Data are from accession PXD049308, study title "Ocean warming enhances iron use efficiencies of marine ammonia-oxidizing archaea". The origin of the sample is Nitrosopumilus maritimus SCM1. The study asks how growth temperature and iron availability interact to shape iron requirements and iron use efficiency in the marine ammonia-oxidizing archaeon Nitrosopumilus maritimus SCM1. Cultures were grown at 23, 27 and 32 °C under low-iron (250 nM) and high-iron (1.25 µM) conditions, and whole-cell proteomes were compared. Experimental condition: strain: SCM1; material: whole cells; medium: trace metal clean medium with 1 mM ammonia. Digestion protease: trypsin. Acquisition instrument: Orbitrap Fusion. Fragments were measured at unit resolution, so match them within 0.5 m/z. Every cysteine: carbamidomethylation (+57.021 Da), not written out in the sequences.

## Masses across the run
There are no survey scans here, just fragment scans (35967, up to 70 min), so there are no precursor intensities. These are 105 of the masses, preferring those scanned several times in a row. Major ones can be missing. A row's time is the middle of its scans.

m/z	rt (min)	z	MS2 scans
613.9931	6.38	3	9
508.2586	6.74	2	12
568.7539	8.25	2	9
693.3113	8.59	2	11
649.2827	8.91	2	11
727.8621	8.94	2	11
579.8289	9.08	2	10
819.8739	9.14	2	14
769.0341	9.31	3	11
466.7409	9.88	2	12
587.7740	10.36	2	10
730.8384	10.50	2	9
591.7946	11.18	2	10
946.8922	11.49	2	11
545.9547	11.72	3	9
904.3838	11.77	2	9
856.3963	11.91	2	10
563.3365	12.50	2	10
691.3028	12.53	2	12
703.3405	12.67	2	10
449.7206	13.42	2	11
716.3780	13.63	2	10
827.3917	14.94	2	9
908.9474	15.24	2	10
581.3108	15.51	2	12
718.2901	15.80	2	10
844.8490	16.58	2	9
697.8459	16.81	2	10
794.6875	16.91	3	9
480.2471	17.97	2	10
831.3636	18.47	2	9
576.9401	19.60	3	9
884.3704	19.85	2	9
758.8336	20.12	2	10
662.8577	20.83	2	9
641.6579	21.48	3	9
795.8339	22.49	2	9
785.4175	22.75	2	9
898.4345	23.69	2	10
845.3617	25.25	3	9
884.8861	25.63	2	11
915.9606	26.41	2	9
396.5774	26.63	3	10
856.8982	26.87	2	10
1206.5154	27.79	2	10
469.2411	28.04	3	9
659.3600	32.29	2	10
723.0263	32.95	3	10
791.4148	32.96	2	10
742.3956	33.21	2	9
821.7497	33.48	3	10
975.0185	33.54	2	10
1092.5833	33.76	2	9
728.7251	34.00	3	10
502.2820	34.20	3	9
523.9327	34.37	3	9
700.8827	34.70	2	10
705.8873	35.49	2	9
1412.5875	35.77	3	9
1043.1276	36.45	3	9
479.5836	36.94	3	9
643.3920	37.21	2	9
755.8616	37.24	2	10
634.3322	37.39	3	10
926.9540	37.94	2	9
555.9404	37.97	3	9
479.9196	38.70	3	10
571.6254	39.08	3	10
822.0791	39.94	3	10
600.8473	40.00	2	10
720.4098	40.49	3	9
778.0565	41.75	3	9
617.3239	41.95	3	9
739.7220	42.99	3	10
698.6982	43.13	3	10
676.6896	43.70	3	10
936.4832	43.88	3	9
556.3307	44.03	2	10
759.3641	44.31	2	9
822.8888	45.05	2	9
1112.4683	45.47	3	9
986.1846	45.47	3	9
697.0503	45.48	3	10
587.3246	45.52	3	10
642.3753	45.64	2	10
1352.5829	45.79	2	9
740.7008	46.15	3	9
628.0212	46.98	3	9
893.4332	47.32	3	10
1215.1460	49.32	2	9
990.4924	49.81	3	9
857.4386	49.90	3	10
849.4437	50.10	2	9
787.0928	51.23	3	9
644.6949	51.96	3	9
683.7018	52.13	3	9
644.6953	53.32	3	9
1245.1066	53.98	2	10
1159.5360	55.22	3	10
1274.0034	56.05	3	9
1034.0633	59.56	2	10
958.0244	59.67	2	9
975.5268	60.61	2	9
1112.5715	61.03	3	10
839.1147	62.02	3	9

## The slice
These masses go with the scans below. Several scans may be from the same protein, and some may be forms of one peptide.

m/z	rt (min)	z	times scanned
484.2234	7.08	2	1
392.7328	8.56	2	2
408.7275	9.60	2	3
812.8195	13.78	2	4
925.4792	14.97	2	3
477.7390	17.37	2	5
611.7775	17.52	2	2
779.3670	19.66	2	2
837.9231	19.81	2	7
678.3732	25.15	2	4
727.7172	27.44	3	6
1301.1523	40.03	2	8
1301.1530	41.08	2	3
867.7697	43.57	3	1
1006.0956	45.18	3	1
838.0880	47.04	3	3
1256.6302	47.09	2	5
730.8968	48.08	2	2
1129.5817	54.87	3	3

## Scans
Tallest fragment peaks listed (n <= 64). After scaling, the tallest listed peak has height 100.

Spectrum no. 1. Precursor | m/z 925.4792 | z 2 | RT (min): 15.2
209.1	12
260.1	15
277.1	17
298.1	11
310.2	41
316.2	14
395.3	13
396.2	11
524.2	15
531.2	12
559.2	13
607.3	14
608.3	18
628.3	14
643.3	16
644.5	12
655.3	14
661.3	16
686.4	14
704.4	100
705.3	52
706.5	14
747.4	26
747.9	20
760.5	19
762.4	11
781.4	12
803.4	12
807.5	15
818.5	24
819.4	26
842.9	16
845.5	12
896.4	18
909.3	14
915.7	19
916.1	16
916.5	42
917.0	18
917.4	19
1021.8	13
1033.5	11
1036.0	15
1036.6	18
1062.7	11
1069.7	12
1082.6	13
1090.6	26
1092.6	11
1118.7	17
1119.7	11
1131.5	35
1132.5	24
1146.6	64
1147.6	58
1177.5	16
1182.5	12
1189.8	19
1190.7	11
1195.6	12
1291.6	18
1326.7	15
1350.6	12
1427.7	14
Peak identities: 209.1 [b2]; 310.2 [y2 or b3]; 395.3 [a4]; 524.2 [b5]; 607.3 [y5]; 643.3 [b6-H2O]; 661.3 [b6]; 686.4 [y6-H2O]; 704.4 [y6]; 705.3 [y6 M+1]; 760.5 [b7]; 916.5 [precursor-H2O++]; 1033.5 [b10]; 1090.6 [y10]; 1118.7 [a11]; 1146.6 [b11]; 1147.6 [b11 M+1]; 1189.8 [y11]; 1190.7 [y11 M+1]; 1326.7 [y12]; 1427.7 [y13]
Proposed sequence: AHTLTHVSEGIPPAEYK [confident]
From: Peptidase (Nmar_0467, A9A177)

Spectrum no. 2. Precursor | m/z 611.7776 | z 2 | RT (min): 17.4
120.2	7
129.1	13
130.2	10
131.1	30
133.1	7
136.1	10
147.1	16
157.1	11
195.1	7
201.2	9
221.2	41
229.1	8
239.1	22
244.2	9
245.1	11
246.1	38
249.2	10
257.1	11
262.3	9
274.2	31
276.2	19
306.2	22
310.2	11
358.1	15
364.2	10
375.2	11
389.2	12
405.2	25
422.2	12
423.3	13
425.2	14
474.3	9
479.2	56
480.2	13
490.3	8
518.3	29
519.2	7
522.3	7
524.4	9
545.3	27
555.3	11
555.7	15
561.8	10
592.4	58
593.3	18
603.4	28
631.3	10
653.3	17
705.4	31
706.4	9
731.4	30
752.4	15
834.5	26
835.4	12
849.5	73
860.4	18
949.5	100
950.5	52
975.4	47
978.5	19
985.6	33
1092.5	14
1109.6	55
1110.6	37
Peak identities: 129.1 [y1-H2O]; 147.1 [y1]; 244.2 [y2-H2O]; 245.1 [y2-NH3]; 246.1 [a2]; 262.3 [y2]; 274.2 [b2]; 389.2 [b3]; 422.2 [y3]; 479.2 [y4]; 480.2 [y4 M+1]; 490.3 [a4]; 518.3 [b4]; 519.2 [b4 M+1]; 555.3 [y9++]; 592.4 [y5]; 593.3 [y5 M+1]; 631.3 [b5]; 705.4 [y6]; 706.4 [y6 M+1]; 834.5 [y7]; 835.4 [y7 M+1]; 949.5 [y8]; 950.5 [y8 M+1]; 1092.5 [y9-NH3]; 1109.6 [y9]; 1110.6 [y9 M+1]
Proposed sequence: ICDEILGCDK [confident]
From: Uncharacterized protein (Nmar_1574, A9A5Z2)

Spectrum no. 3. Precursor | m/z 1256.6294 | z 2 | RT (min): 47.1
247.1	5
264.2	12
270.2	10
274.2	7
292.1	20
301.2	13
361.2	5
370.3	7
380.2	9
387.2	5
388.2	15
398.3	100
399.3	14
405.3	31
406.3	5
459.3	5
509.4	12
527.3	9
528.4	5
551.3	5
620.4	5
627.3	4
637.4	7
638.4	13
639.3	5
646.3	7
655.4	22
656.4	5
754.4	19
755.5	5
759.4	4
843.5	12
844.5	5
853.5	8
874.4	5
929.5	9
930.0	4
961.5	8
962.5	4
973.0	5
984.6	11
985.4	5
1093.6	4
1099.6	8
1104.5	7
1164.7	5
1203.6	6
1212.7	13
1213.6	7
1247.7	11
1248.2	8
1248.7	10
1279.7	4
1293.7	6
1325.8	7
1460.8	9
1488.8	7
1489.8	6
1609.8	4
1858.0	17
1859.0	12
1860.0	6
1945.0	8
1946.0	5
Peak identities: 264.2 [a2]; 274.2 [b2-H2O]; 292.1 [b2]; 301.2 [y3]; 380.2 [y4-H2O]; 387.2 [b3-H2O]; 388.2 [b3-NH3]; 398.3 [y4]; 399.3 [y4 M+1]; 405.3 [b3]; 406.3 [b3 M+1]; 509.4 [y5-H2O]; 527.3 [y5]; 551.3 [b4-NH3]; 627.3 [a5]; 638.4 [b5-NH3 or y6-NH3]; 655.4 [b5 or y6]; 754.4 [y7]; 755.5 [y7 M+1]; 853.5 [y8]; 929.5 [y17++]; 973.0 [y18++]; 984.6 [y9]; 985.4 [y9 M+1]; 1099.6 [y10]; 1212.7 [y11]; 1213.6 [y11 M+1]; 1247.7 [precursor-H2O++]; 1325.8 [y12]; 1488.8 [y13]; 1489.8 [y13 M+1]; 1858.0 [y17 or b16]; 1945.0 [y18]; 1946.0 [y18 M+1]
Proposed sequence: QYLYSPSGQYILDMVVQEPPGK [confident]
From: Peptidase (Nmar_0467, A9A177)

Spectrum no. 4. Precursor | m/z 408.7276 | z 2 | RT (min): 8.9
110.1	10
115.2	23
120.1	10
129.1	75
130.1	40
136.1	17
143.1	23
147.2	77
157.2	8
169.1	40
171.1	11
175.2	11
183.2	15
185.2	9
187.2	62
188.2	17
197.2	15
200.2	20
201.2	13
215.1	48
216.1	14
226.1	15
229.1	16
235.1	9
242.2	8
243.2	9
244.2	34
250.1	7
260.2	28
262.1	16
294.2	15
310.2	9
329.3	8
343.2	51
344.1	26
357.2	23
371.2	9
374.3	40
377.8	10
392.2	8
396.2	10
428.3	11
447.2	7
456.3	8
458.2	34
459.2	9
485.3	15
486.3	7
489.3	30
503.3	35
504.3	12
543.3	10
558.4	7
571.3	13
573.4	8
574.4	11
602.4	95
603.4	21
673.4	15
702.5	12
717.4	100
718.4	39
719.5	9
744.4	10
Peak identities: 129.1 [y1-H2O]; 147.2 [y1]; 187.2 [a2]; 197.2 [b2-H2O]; 215.1 [b2]; 242.2 [y2-H2O]; 243.2 [y2-NH3 or y4-H2O++]; 260.2 [y2]; 357.2 [y3-NH3]; 374.3 [y3]; 485.3 [y4-H2O]; 503.3 [y4]; 504.3 [y4 M+1]; 602.4 [y5]; 603.4 [y5 M+1]; 717.4 [y6]; 718.4 [y6 M+1]
Proposed sequence: VDVENIK [confident]
From: DSBA oxidoreductase (Nmar_0655, A9A3C2)

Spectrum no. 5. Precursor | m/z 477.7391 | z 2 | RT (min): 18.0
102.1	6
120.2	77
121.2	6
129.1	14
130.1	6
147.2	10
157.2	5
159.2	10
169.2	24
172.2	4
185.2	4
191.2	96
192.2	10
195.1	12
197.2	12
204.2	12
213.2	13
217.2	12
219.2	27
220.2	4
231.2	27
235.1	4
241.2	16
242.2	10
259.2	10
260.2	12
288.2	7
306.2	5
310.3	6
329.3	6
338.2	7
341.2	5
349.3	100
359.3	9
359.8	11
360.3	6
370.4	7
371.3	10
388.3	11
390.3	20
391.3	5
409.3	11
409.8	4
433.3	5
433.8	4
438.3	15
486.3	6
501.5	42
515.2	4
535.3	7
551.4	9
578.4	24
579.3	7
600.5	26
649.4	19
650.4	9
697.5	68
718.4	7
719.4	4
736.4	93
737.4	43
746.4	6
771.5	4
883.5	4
Peak identities: 120.2 [imm F]; 129.1 [y1-H2O]; 147.2 [y1]; 159.2 [imm W]; 191.2 [a2]; 204.2 [y2]; 219.2 [b2]; 288.2 [b3-H2O]; 306.2 [b3]; 359.3 [b4-H2O]; 359.8 [y7-H2O++]; 390.3 [y3]; 391.3 [y3 M+1]; 578.4 [y5]; 579.3 [y5 M+1]; 649.4 [y6]; 650.4 [y6 M+1]; 718.4 [y7-H2O]; 736.4 [y7]; 737.4 [y7 M+1]; 883.5 [y8]
Proposed sequence: AFSATSWGK [confident]
From: Peptidase (Nmar_0467, A9A177)

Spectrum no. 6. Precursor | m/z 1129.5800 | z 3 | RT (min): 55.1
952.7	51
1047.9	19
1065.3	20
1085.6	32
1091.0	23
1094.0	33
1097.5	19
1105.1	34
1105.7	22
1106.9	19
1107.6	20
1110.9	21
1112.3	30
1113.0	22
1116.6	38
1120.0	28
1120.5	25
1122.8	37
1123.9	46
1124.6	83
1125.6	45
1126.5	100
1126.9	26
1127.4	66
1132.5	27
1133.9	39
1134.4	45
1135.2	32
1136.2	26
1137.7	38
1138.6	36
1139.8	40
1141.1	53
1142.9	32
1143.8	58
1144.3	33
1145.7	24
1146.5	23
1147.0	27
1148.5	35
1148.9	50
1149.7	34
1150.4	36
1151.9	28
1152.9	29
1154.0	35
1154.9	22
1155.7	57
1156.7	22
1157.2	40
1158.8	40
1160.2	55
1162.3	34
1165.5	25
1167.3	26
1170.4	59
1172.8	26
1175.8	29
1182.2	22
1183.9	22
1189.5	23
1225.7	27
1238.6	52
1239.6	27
Peak identities: 952.7 [y9]; 1123.9 [precursor-H2O+++]; 1225.7 [y11]; 1238.6 [b10]; 1239.6 [b10 M+1]
Proposed sequence: MEQEDHELLLPLVEEENICLPLPVNVVSK [possible]
From: Tetratricopeptide TPR_2 repeat protein (Nmar_0069, A9A560), if the peptide is right

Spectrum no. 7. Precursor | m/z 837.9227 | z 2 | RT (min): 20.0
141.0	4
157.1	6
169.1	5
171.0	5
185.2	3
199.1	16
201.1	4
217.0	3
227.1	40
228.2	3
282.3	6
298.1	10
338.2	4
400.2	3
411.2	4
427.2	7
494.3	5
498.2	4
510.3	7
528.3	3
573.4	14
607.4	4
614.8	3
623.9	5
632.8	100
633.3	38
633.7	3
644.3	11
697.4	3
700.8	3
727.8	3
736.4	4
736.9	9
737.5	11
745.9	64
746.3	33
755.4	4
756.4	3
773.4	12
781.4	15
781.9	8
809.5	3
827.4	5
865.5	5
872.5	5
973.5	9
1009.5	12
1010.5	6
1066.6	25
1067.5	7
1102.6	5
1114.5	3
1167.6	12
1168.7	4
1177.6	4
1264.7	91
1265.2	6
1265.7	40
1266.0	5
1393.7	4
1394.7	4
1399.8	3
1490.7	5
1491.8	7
Peak identities: 185.2 [b2]; 282.3 [b3]; 338.2 [y2]; 411.2 [b4]; 494.3 [y4]; 607.4 [y5]; 632.8 [y12++]; 697.4 [y13++]; 736.4 [y6]; 736.9 [y14-H2O++]; 745.9 [y14++]; 781.4 [y15++]; 865.5 [y7]; 1009.5 [y9]; 1010.5 [y9 M+1]; 1066.6 [y10]; 1067.5 [y10 M+1]; 1167.6 [y11]; 1168.7 [y11 M+1]; 1264.7 [y12]; 1393.7 [y13]; 1394.7 [y13 M+1]; 1490.7 [y14]
Proposed sequence: IAPEPTGGSEELGVYR [confident]
From: Peptidase (Nmar_0467, A9A177)

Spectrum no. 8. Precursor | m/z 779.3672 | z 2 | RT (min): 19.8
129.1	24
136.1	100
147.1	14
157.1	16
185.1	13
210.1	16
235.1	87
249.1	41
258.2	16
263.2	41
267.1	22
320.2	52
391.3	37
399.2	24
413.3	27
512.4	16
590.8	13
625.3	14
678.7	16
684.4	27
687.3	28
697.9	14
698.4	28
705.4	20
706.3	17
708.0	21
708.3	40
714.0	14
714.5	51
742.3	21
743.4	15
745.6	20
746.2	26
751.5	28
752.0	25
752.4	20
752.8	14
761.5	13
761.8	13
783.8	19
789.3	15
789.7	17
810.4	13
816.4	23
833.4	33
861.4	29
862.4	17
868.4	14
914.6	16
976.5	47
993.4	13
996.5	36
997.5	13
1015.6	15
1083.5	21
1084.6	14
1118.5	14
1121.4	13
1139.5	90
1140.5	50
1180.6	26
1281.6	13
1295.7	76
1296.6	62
Peak identities: 129.1 [y1-H2O]; 147.1 [y1]; 235.1 [a2]; 263.2 [b2]; 320.2 [b3]; 391.3 [a4]; 399.2 [y3]; 512.4 [y4]; 697.9 [y12++]; 698.4 [y6]; 861.4 [y7]; 862.4 [y7 M+1]; 976.5 [y8]; 1139.5 [y9]; 1140.5 [y9 M+1]; 1295.7 [y11]
Proposed sequence: YVGVYDYGELHDK [confident]
From: Uncharacterized protein (Nmar_1574, A9A5Z2)

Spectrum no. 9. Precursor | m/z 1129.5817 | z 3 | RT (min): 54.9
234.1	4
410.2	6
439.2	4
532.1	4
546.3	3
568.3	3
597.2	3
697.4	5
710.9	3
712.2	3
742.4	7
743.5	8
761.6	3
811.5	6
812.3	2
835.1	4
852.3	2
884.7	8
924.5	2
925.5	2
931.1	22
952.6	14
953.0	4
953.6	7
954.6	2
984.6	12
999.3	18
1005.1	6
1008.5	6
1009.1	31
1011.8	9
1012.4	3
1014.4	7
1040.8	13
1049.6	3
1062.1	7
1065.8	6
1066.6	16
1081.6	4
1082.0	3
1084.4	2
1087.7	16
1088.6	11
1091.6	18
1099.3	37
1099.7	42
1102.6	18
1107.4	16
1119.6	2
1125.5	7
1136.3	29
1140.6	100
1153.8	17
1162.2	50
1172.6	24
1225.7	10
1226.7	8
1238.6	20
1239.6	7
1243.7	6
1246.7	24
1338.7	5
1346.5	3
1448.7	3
Peak identities: 234.1 [y2]; 546.3 [y5]; 742.4 [y7]; 952.6 [y9]; 1012.4 [b8]; 1065.8 [y10]; 1081.6 [b18++]; 1107.4 [b9-H2O]; 1125.5 [b9]; 1225.7 [y11]; 1226.7 [y11 M+1]; 1238.6 [b10]; 1239.6 [b10 M+1]; 1338.7 [y12]; 1448.7 [b12]
Proposed sequence: MEQEDHELLLPLVEEENICLPLPVNVVSK [probable]
From: Tetratricopeptide TPR_2 repeat protein (Nmar_0069, A9A560)

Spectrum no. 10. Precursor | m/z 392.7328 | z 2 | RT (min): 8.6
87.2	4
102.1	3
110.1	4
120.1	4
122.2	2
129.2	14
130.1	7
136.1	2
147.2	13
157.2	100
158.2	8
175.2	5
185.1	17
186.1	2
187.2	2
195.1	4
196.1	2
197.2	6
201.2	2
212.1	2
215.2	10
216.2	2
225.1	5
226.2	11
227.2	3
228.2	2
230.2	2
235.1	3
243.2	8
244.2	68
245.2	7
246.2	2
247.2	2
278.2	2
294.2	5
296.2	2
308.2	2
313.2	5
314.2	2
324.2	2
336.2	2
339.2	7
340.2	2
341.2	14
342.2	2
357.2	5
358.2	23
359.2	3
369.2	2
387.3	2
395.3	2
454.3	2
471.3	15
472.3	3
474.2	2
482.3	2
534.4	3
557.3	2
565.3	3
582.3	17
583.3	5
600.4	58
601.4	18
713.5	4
Peak identities: 129.2 [y1-H2O]; 147.2 [y1]; 157.2 [a2]; 185.1 [b2]; 226.2 [y2-H2O]; 244.2 [y2]; 296.2 [b3-H2O]; 341.2 [y3-NH3]; 357.2 [y6++]; 358.2 [y3]; 359.2 [y3 M+1]; 471.3 [y4]; 472.3 [y4 M+1]; 582.3 [y5-H2O]; 600.4 [y5]; 601.4 [y5 M+1]; 713.5 [y6]
Proposed sequence: AIEINPK [confident]
From: Tetratricopeptide TPR_2 repeat protein (Nmar_0069, A9A560)

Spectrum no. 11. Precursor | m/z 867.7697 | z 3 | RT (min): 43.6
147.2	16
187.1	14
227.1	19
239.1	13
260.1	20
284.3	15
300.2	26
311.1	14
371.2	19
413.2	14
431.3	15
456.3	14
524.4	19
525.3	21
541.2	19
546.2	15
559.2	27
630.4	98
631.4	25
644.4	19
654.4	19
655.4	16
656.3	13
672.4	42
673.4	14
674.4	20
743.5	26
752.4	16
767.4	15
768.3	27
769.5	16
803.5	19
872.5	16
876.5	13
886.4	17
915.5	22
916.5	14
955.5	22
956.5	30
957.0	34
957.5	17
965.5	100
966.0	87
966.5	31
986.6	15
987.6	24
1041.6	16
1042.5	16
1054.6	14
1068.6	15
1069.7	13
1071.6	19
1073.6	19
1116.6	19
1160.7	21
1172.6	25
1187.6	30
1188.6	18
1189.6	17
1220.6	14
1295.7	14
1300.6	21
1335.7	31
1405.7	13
Peak identities: 147.2 [y1]; 187.1 [b2]; 260.1 [y2]; 300.2 [b3]; 413.2 [b4-H2O]; 431.3 [b4]; 541.2 [b5-H2O]; 559.2 [b5]; 630.4 [y5]; 631.4 [y5 M+1]; 644.4 [a6]; 654.4 [b6-H2O]; 672.4 [b6]; 673.4 [b6 M+1]; 743.5 [y6]; 752.4 [b7-NH3]; 767.4 [y14++]; 872.5 [y7]; 965.5 [y18++]; 986.6 [y8]; 1068.6 [b10]; 1073.6 [y9]; 1160.7 [y10]; 1405.7 [y13]
Proposed sequence: EGIMQIPPTTQGTSSSNEIPSWIK [confident]
From: Peptidase (Nmar_0467, A9A177)

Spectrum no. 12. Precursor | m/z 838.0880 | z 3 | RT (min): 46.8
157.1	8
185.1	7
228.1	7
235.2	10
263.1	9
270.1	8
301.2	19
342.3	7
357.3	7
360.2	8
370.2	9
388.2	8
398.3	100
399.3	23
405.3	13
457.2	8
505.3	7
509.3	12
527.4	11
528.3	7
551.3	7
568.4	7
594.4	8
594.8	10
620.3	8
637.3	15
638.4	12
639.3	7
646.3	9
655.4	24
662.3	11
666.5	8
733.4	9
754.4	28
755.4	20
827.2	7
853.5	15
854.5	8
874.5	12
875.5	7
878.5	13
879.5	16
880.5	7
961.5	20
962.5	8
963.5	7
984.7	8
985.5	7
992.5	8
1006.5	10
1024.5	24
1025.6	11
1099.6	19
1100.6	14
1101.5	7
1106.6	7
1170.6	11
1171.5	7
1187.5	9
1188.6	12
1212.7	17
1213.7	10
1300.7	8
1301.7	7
Same neutral mass as scan 3, in a different charge state and at about the same time. Shared peaks include scan 3's y3, y4, y5, y7, y8, y9, y10 and y11.
Peak identities: 301.2 [y3]; 388.2 [b3-NH3]; 398.3 [y4]; 399.3 [y4 M+1]; 405.3 [b3]; 509.3 [y5-H2O]; 527.4 [y5]; 551.3 [b4-NH3]; 568.4 [b4]; 594.4 [b10++]; 637.3 [b5-H2O or y6-H2O]; 655.4 [y6 or b5]; 754.4 [y7]; 853.5 [y8]; 854.5 [y8 M+1]; 878.5 [b8-H2O]; 984.7 [y9]; 1006.5 [b9-H2O]; 1024.5 [b9]; 1025.6 [b9 M+1]; 1099.6 [y10]; 1100.6 [y10 M+1]; 1106.6 [b19++]; 1170.6 [b10-NH3]; 1171.5 [b10-NH3 M+1]; 1187.5 [b10]; 1212.7 [y11]; 1213.7 [y11 M+1]; 1300.7 [b11]; 1301.7 [b11 M+1]
Proposed sequence: QYLYSPSGQYILDMVVQEPPGK [confident]
From: Peptidase (Nmar_0467, A9A177)

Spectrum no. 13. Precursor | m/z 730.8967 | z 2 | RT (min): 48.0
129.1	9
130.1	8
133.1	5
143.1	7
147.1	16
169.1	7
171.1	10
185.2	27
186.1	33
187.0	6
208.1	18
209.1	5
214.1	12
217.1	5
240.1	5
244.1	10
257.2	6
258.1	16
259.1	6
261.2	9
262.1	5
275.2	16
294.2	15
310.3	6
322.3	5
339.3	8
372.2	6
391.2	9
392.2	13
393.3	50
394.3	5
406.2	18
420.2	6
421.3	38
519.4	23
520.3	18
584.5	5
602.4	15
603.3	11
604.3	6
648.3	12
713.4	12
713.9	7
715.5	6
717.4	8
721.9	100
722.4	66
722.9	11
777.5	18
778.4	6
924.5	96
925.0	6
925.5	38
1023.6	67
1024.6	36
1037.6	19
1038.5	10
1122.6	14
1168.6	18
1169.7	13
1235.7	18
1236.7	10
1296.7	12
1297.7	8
Peak identities: 129.1 [y1-H2O]; 147.1 [y1]; 208.1 [b2-H2O]; 257.2 [y2-H2O]; 258.1 [y2-NH3]; 275.2 [y2]; 322.3 [b3-NH3]; 339.3 [b3]; 406.2 [y3]; 420.2 [b4-H2O]; 421.3 [b4-NH3]; 519.4 [y4 or b5-H2O]; 648.3 [y5]; 721.9 [precursor-H2O++]; 777.5 [y6]; 778.4 [y6 M+1]; 924.5 [y7]; 1023.6 [y8]; 1024.6 [y8 M+1]; 1037.6 [b9-H2O]; 1122.6 [y9]; 1168.6 [b10-H2O]; 1169.7 [b10-H2O M+1]; 1235.7 [y10]; 1236.7 [y10 M+1]; 1296.7 [b11-H2O]
Proposed sequence: QPLVVFEELMQK [confident]
From: DSBA oxidoreductase (Nmar_0655, A9A3C2)

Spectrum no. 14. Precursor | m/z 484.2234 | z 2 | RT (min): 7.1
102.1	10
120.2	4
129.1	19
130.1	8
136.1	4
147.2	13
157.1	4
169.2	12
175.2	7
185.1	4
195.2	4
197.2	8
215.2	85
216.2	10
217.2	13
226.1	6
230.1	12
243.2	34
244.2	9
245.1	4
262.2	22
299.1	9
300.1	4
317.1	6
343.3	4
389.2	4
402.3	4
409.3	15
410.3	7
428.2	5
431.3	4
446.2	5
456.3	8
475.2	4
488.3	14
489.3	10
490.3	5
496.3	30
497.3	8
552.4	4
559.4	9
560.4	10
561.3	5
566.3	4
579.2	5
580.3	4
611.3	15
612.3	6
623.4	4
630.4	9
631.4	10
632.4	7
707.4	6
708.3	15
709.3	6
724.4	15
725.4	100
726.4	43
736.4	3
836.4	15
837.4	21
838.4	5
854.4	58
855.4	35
Peak identities: 120.2 [imm F]; 129.1 [y1-H2O]; 147.2 [y1]; 215.2 [a2]; 243.2 [b2]; 262.2 [y2]; 409.3 [y3]; 475.2 [precursor-H2O++]; 496.3 [y4]; 497.3 [y4 M+1]; 559.4 [b5]; 611.3 [y5]; 612.3 [y5 M+1]; 707.4 [y6-H2O]; 708.3 [y6-NH3]; 709.3 [y6-NH3 M+1]; 725.4 [y6]; 726.4 [y6 M+1]; 836.4 [y7-H2O]; 837.4 [y7-NH3]; 838.4 [y7-NH3 M+1]; 854.4 [y7]; 855.4 [y7 M+1]
Proposed sequence: LENDSFDK [confident]
From: Tetratricopeptide TPR_2 repeat protein (Nmar_0069, A9A560)

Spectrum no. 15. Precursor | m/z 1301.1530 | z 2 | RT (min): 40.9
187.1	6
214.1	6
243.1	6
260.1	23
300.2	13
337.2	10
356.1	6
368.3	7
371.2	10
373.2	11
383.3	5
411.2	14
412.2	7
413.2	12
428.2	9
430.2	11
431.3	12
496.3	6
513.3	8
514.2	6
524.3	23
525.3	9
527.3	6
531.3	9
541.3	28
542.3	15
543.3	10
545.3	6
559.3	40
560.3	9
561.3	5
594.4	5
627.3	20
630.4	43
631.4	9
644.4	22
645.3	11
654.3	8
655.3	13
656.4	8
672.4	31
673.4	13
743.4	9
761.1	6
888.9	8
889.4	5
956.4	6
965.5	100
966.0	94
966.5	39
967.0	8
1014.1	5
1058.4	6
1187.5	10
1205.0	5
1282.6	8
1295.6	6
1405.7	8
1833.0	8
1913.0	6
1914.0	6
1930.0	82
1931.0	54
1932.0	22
Same neutral mass as scan 11, at another charge, but 3 min earlier. Shared peaks include that scan's b4, b5, b6, y2, y5, y6, y13 and y18++.
Peak identities: 187.1 [b2]; 243.1 [y2-NH3]; 260.1 [y2]; 300.2 [b3]; 413.2 [b4-H2O]; 428.2 [y3-H2O]; 431.3 [b4]; 531.3 [a5]; 541.3 [b5-H2O]; 559.3 [b5]; 560.3 [b5 M+1]; 630.4 [y5]; 631.4 [y5 M+1]; 644.4 [a6]; 654.3 [b6-H2O]; 655.3 [b6-NH3]; 672.4 [b6]; 673.4 [b6 M+1]; 743.4 [y6]; 956.4 [y18-H2O++]; 965.5 [y18++]; 1405.7 [y13]; 1833.0 [y17]; 1913.0 [y18-NH3]; 1914.0 [y18-NH3 M+1]; 1930.0 [y18]; 1931.0 [y18 M+1]
Proposed sequence: EGIMQIPPTTQGTSSSNEIPSWIK [probable]
From: Peptidase (Nmar_0467, A9A177)

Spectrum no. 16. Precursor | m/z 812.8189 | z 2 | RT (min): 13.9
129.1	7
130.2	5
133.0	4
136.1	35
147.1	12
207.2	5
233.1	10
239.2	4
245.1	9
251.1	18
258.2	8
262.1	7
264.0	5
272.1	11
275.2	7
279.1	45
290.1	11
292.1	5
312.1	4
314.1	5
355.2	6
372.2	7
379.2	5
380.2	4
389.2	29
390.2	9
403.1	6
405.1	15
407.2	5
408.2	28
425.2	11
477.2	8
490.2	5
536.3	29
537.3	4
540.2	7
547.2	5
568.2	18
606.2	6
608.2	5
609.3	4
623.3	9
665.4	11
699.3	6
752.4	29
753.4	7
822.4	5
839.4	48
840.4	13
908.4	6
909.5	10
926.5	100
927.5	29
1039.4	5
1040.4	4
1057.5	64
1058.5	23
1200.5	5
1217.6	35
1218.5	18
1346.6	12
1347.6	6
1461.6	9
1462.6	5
Peak identities: 129.1 [y1-H2O]; 147.1 [y1]; 251.1 [a2]; 258.2 [y2-NH3]; 262.1 [b2-NH3]; 275.2 [y2]; 279.1 [b2]; 372.2 [y3-NH3]; 389.2 [y3]; 408.2 [b3]; 536.3 [y4]; 537.3 [y4 M+1]; 540.2 [a4]; 568.2 [b4]; 665.4 [y5]; 699.3 [b5]; 752.4 [y6]; 753.4 [y6 M+1]; 822.4 [y7-NH3]; 839.4 [y7]; 840.4 [y7 M+1]; 908.4 [y8-H2O]; 909.5 [y8-NH3]; 926.5 [y8]; 927.5 [y8 M+1]; 1039.4 [y9-H2O]; 1057.5 [y9]; 1058.5 [y9 M+1]; 1200.5 [y10-NH3]; 1217.6 [y10]; 1218.5 [y10 M+1]; 1346.6 [y11]; 1347.6 [y11 M+1]; 1461.6 [y12]; 1462.6 [y12 M+1]
Proposed sequence: YDECMSSSEFNQK [confident]
From: DSBA oxidoreductase (Nmar_0655, A9A3C2)

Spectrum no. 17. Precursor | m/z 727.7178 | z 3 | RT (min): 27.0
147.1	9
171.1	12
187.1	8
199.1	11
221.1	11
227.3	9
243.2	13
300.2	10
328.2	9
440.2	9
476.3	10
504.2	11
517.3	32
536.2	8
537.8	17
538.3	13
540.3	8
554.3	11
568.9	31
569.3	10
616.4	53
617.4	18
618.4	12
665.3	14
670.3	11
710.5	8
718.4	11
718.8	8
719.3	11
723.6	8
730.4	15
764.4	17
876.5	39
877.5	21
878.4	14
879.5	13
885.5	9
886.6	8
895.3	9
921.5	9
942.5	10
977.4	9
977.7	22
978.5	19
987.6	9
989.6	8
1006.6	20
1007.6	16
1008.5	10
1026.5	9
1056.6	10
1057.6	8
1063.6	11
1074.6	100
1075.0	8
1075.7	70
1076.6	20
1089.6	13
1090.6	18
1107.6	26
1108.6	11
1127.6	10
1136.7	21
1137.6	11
Peak identities: 171.1 [b2]; 300.2 [b3]; 517.3 [y4]; 536.2 [b5]; 537.8 [y9++]; 554.3 [b10++]; 616.4 [y5]; 617.4 [y5 M+1]; 665.3 [b6]; 764.4 [b7]; 876.5 [y7]; 877.5 [y7 M+1]; 977.7 [y8]; 1006.6 [b9]; 1007.6 [b9 M+1]; 1074.6 [y9]; 1089.6 [b10-H2O]; 1107.6 [b10]; 1108.6 [b10 M+1]
Proposed sequence: LGEVHEVNQTPTFIVVNER [confident]
From: DSBA oxidoreductase (Nmar_0655, A9A3C2)

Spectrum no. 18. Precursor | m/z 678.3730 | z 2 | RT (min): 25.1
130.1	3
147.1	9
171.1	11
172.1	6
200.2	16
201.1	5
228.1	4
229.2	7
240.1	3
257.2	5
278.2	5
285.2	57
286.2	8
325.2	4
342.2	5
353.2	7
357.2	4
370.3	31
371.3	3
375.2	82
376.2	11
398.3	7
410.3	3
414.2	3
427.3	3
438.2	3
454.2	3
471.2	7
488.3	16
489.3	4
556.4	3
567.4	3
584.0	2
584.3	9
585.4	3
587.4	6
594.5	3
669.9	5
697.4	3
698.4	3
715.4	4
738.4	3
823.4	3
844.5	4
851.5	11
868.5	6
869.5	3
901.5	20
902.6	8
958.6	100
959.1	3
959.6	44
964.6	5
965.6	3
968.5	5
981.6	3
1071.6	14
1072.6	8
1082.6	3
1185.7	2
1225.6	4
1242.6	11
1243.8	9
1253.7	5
Peak identities: 130.1 [y1-NH3]; 147.1 [y1]; 171.1 [b2]; 257.2 [a3]; 278.2 [y2]; 285.2 [b3]; 357.2 [y3-H2O]; 370.3 [a4]; 375.2 [y3]; 376.2 [y3 M+1]; 398.3 [b4]; 427.3 [a5]; 438.2 [b5-NH3]; 488.3 [y4]; 489.3 [y4 M+1]; 584.3 [y11-H2O++]; 587.4 [y5]; 697.4 [y6-H2O]; 698.4 [y6-NH3]; 715.4 [y6]; 844.5 [y7]; 851.5 [b9-NH3]; 868.5 [b9]; 869.5 [b9 M+1]; 901.5 [y8]; 902.6 [y8 M+1]; 958.6 [y9]; 964.6 [b10-NH3]; 965.6 [b10-NH3 M+1]; 981.6 [b10]; 1071.6 [y10]; 1072.6 [y10 M+1]; 1185.7 [y11]; 1225.6 [y12-NH3]; 1242.6 [y12]; 1243.8 [y12 M+1]
Proposed sequence: IGNIGGEQVLPMK [confident]
From: Peptidase (Nmar_0467, A9A177)

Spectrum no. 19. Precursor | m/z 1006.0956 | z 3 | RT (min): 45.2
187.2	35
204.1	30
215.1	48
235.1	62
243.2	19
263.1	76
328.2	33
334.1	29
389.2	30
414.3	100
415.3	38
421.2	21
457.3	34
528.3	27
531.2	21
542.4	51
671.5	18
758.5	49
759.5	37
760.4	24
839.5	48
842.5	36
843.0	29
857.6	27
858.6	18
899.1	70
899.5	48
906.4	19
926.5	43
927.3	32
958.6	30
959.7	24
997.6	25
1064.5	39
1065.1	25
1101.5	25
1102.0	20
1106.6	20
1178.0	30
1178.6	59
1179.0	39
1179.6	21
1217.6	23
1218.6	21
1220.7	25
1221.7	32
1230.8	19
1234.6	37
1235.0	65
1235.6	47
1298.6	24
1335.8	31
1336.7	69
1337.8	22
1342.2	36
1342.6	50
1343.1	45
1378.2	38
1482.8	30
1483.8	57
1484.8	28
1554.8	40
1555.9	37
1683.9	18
Against scan 16, this peptide measures about 1391.64 Da heavier. The peaks in common include that scan's y3, y7, y8 and y10.
Peak identities: 235.1 [a2]; 263.1 [b2]; 334.1 [b3]; 389.2 [y3]; 421.2 [b4]; 531.2 [b5-H2O]; 839.5 [y7]; 926.5 [y8]; 927.3 [y8 M+1]; 1064.5 [y17++]; 1178.0 [y19++]; 1217.6 [y10]; 1218.6 [y10 M+1]; 1234.6 [y20++]; 1298.6 [y21++]; 1342.2 [y22++]
Proposed sequence: DFASQINLDMEKYDECMSSSEFNQK [probable]
From: DSBA oxidoreductase (Nmar_0655, A9A3C2)

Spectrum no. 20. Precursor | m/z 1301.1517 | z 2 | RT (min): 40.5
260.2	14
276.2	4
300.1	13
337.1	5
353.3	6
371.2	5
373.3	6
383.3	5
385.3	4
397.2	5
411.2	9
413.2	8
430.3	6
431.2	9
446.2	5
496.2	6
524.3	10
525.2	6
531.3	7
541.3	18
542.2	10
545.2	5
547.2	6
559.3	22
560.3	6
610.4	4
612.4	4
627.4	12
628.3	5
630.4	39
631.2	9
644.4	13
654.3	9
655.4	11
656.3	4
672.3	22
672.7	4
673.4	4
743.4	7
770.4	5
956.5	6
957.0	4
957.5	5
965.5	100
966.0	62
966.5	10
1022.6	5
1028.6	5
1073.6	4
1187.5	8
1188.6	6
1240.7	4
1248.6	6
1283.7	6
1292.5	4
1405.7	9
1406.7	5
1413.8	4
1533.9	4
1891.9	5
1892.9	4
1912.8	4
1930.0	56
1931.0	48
Same neutral mass as scan 11, in a different charge state, but 3 min earlier. Shared peaks include that scan's b5, b6, y2, y5, y6, y9, y13 and y18++.
Peak identities: 260.2 [y2]; 300.1 [b3]; 413.2 [b4-H2O]; 431.2 [b4]; 446.2 [y3]; 531.3 [a5]; 541.3 [b5-H2O]; 559.3 [b5]; 560.3 [b5 M+1]; 612.4 [y5-H2O]; 630.4 [y5]; 631.2 [y5 M+1]; 644.4 [a6]; 654.3 [b6-H2O]; 655.4 [b6-NH3]; 656.3 [b6-NH3 M+1]; 672.3 [b6]; 743.4 [y6]; 956.5 [y18-H2O++]; 965.5 [y18++]; 1073.6 [y9]; 1405.7 [y13]; 1406.7 [y13 M+1]; 1413.8 [a14]; 1533.9 [y14]; 1930.0 [y18]; 1931.0 [y18 M+1]
Proposed sequence: EGIMQIPPTTQGTSSSNEIPSWIK [probable]
From: Peptidase (Nmar_0467, A9A177)

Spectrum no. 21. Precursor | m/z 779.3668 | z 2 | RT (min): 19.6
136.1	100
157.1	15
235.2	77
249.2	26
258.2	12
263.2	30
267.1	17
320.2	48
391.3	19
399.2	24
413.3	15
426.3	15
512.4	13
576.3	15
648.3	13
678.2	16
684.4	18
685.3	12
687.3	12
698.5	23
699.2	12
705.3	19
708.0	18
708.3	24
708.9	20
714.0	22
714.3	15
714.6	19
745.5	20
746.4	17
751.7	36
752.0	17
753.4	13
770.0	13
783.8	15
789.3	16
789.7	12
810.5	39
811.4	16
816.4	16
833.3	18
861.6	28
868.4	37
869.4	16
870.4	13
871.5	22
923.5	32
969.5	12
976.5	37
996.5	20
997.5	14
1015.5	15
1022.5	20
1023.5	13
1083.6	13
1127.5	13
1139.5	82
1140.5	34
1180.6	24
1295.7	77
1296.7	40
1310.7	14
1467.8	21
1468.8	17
The same precursor as scan 8 and at about the same time. Recurring here: scan 8's b3, y3, y4, y6, y7, y8, y9 and y11.
Peak identities: 235.2 [a2]; 263.2 [b2]; 320.2 [b3]; 391.3 [a4]; 399.2 [y3]; 512.4 [y4]; 648.3 [y11++]; 698.5 [y6]; 861.6 [y7]; 976.5 [y8]; 1139.5 [y9]; 1140.5 [y9 M+1]; 1295.7 [y11]
Proposed sequence: YVGVYDYGELHDK [confident]
From: Uncharacterized protein (Nmar_1574, A9A5Z2)

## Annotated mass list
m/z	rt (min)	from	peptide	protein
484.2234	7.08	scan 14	LENDSFDK	Tetratricopeptide TPR_2 repeat protein (A9A560)
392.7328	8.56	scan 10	AIEINPK	Tetratricopeptide TPR_2 repeat protein (A9A560)
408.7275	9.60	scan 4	VDVENIK	DSBA oxidoreductase (A9A3C2)
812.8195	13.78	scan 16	YDECMSSSEFNQK	DSBA oxidoreductase (A9A3C2)
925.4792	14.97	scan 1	AHTLTHVSEGIPPAEYK	Peptidase (A9A177)
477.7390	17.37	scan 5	AFSATSWGK	Peptidase (A9A177)
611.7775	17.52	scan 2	ICDEILGCDK	Uncharacterized protein (A9A5Z2)
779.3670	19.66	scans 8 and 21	YVGVYDYGELHDK	Uncharacterized protein (A9A5Z2)
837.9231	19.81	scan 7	IAPEPTGGSEELGVYR	Peptidase (A9A177)
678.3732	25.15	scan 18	IGNIGGEQVLPMK	Peptidase (A9A177)
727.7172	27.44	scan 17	LGEVHEVNQTPTFIVVNER	DSBA oxidoreductase (A9A3C2)
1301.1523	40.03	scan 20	EGIMQIPPTTQGTSSSNEIPSWIK	Peptidase (A9A177)
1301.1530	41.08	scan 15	EGIMQIPPTTQGTSSSNEIPSWIK	Peptidase (A9A177)
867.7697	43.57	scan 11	EGIMQIPPTTQGTSSSNEIPSWIK	Peptidase (A9A177)
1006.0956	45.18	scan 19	DFASQINLDMEKYDECMSSSEFNQK	DSBA oxidoreductase (A9A3C2)
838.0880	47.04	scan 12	QYLYSPSGQYILDMVVQEPPGK	Peptidase (A9A177)
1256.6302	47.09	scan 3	QYLYSPSGQYILDMVVQEPPGK	Peptidase (A9A177)
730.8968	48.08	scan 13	QPLVVFEELMQK	DSBA oxidoreductase (A9A3C2)
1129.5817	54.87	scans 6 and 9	MEQEDHELLLPLVEEENICLPLPVNVVSK	Tetratricopeptide TPR_2 repeat protein (A9A560)

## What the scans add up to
- Scans 1, 3, 5, 7, 11, 12, 15, 18 and 20: 6 peptides of Peptidase (Nmar_0467, A9A177). These scans cover residues 87-102, 129-150, 189-205, 314-335 and 417-440 of its 473 residues.
- Scans 2, 8 and 21: 2 peptides of Uncharacterized protein (Nmar_1574, A9A5Z2). These scans cover residues 6-15 and 19-31 of its 118 residues.
- Scans 4, 13, 16, 17 and 19: 5 peptides of DSBA oxidoreductase (Nmar_0655, A9A3C2). These scans cover residues 38-44, 147-171, 178-196 and 206-217 of its 219 residues.
- Scans 9, 10 and 14: 3 peptides of Tetratricopeptide TPR_2 repeat protein (Nmar_0069, A9A560). These scans cover residues 1-29, 164-171 and 265-271 of its 320 residues. Scan 6 may belong here too.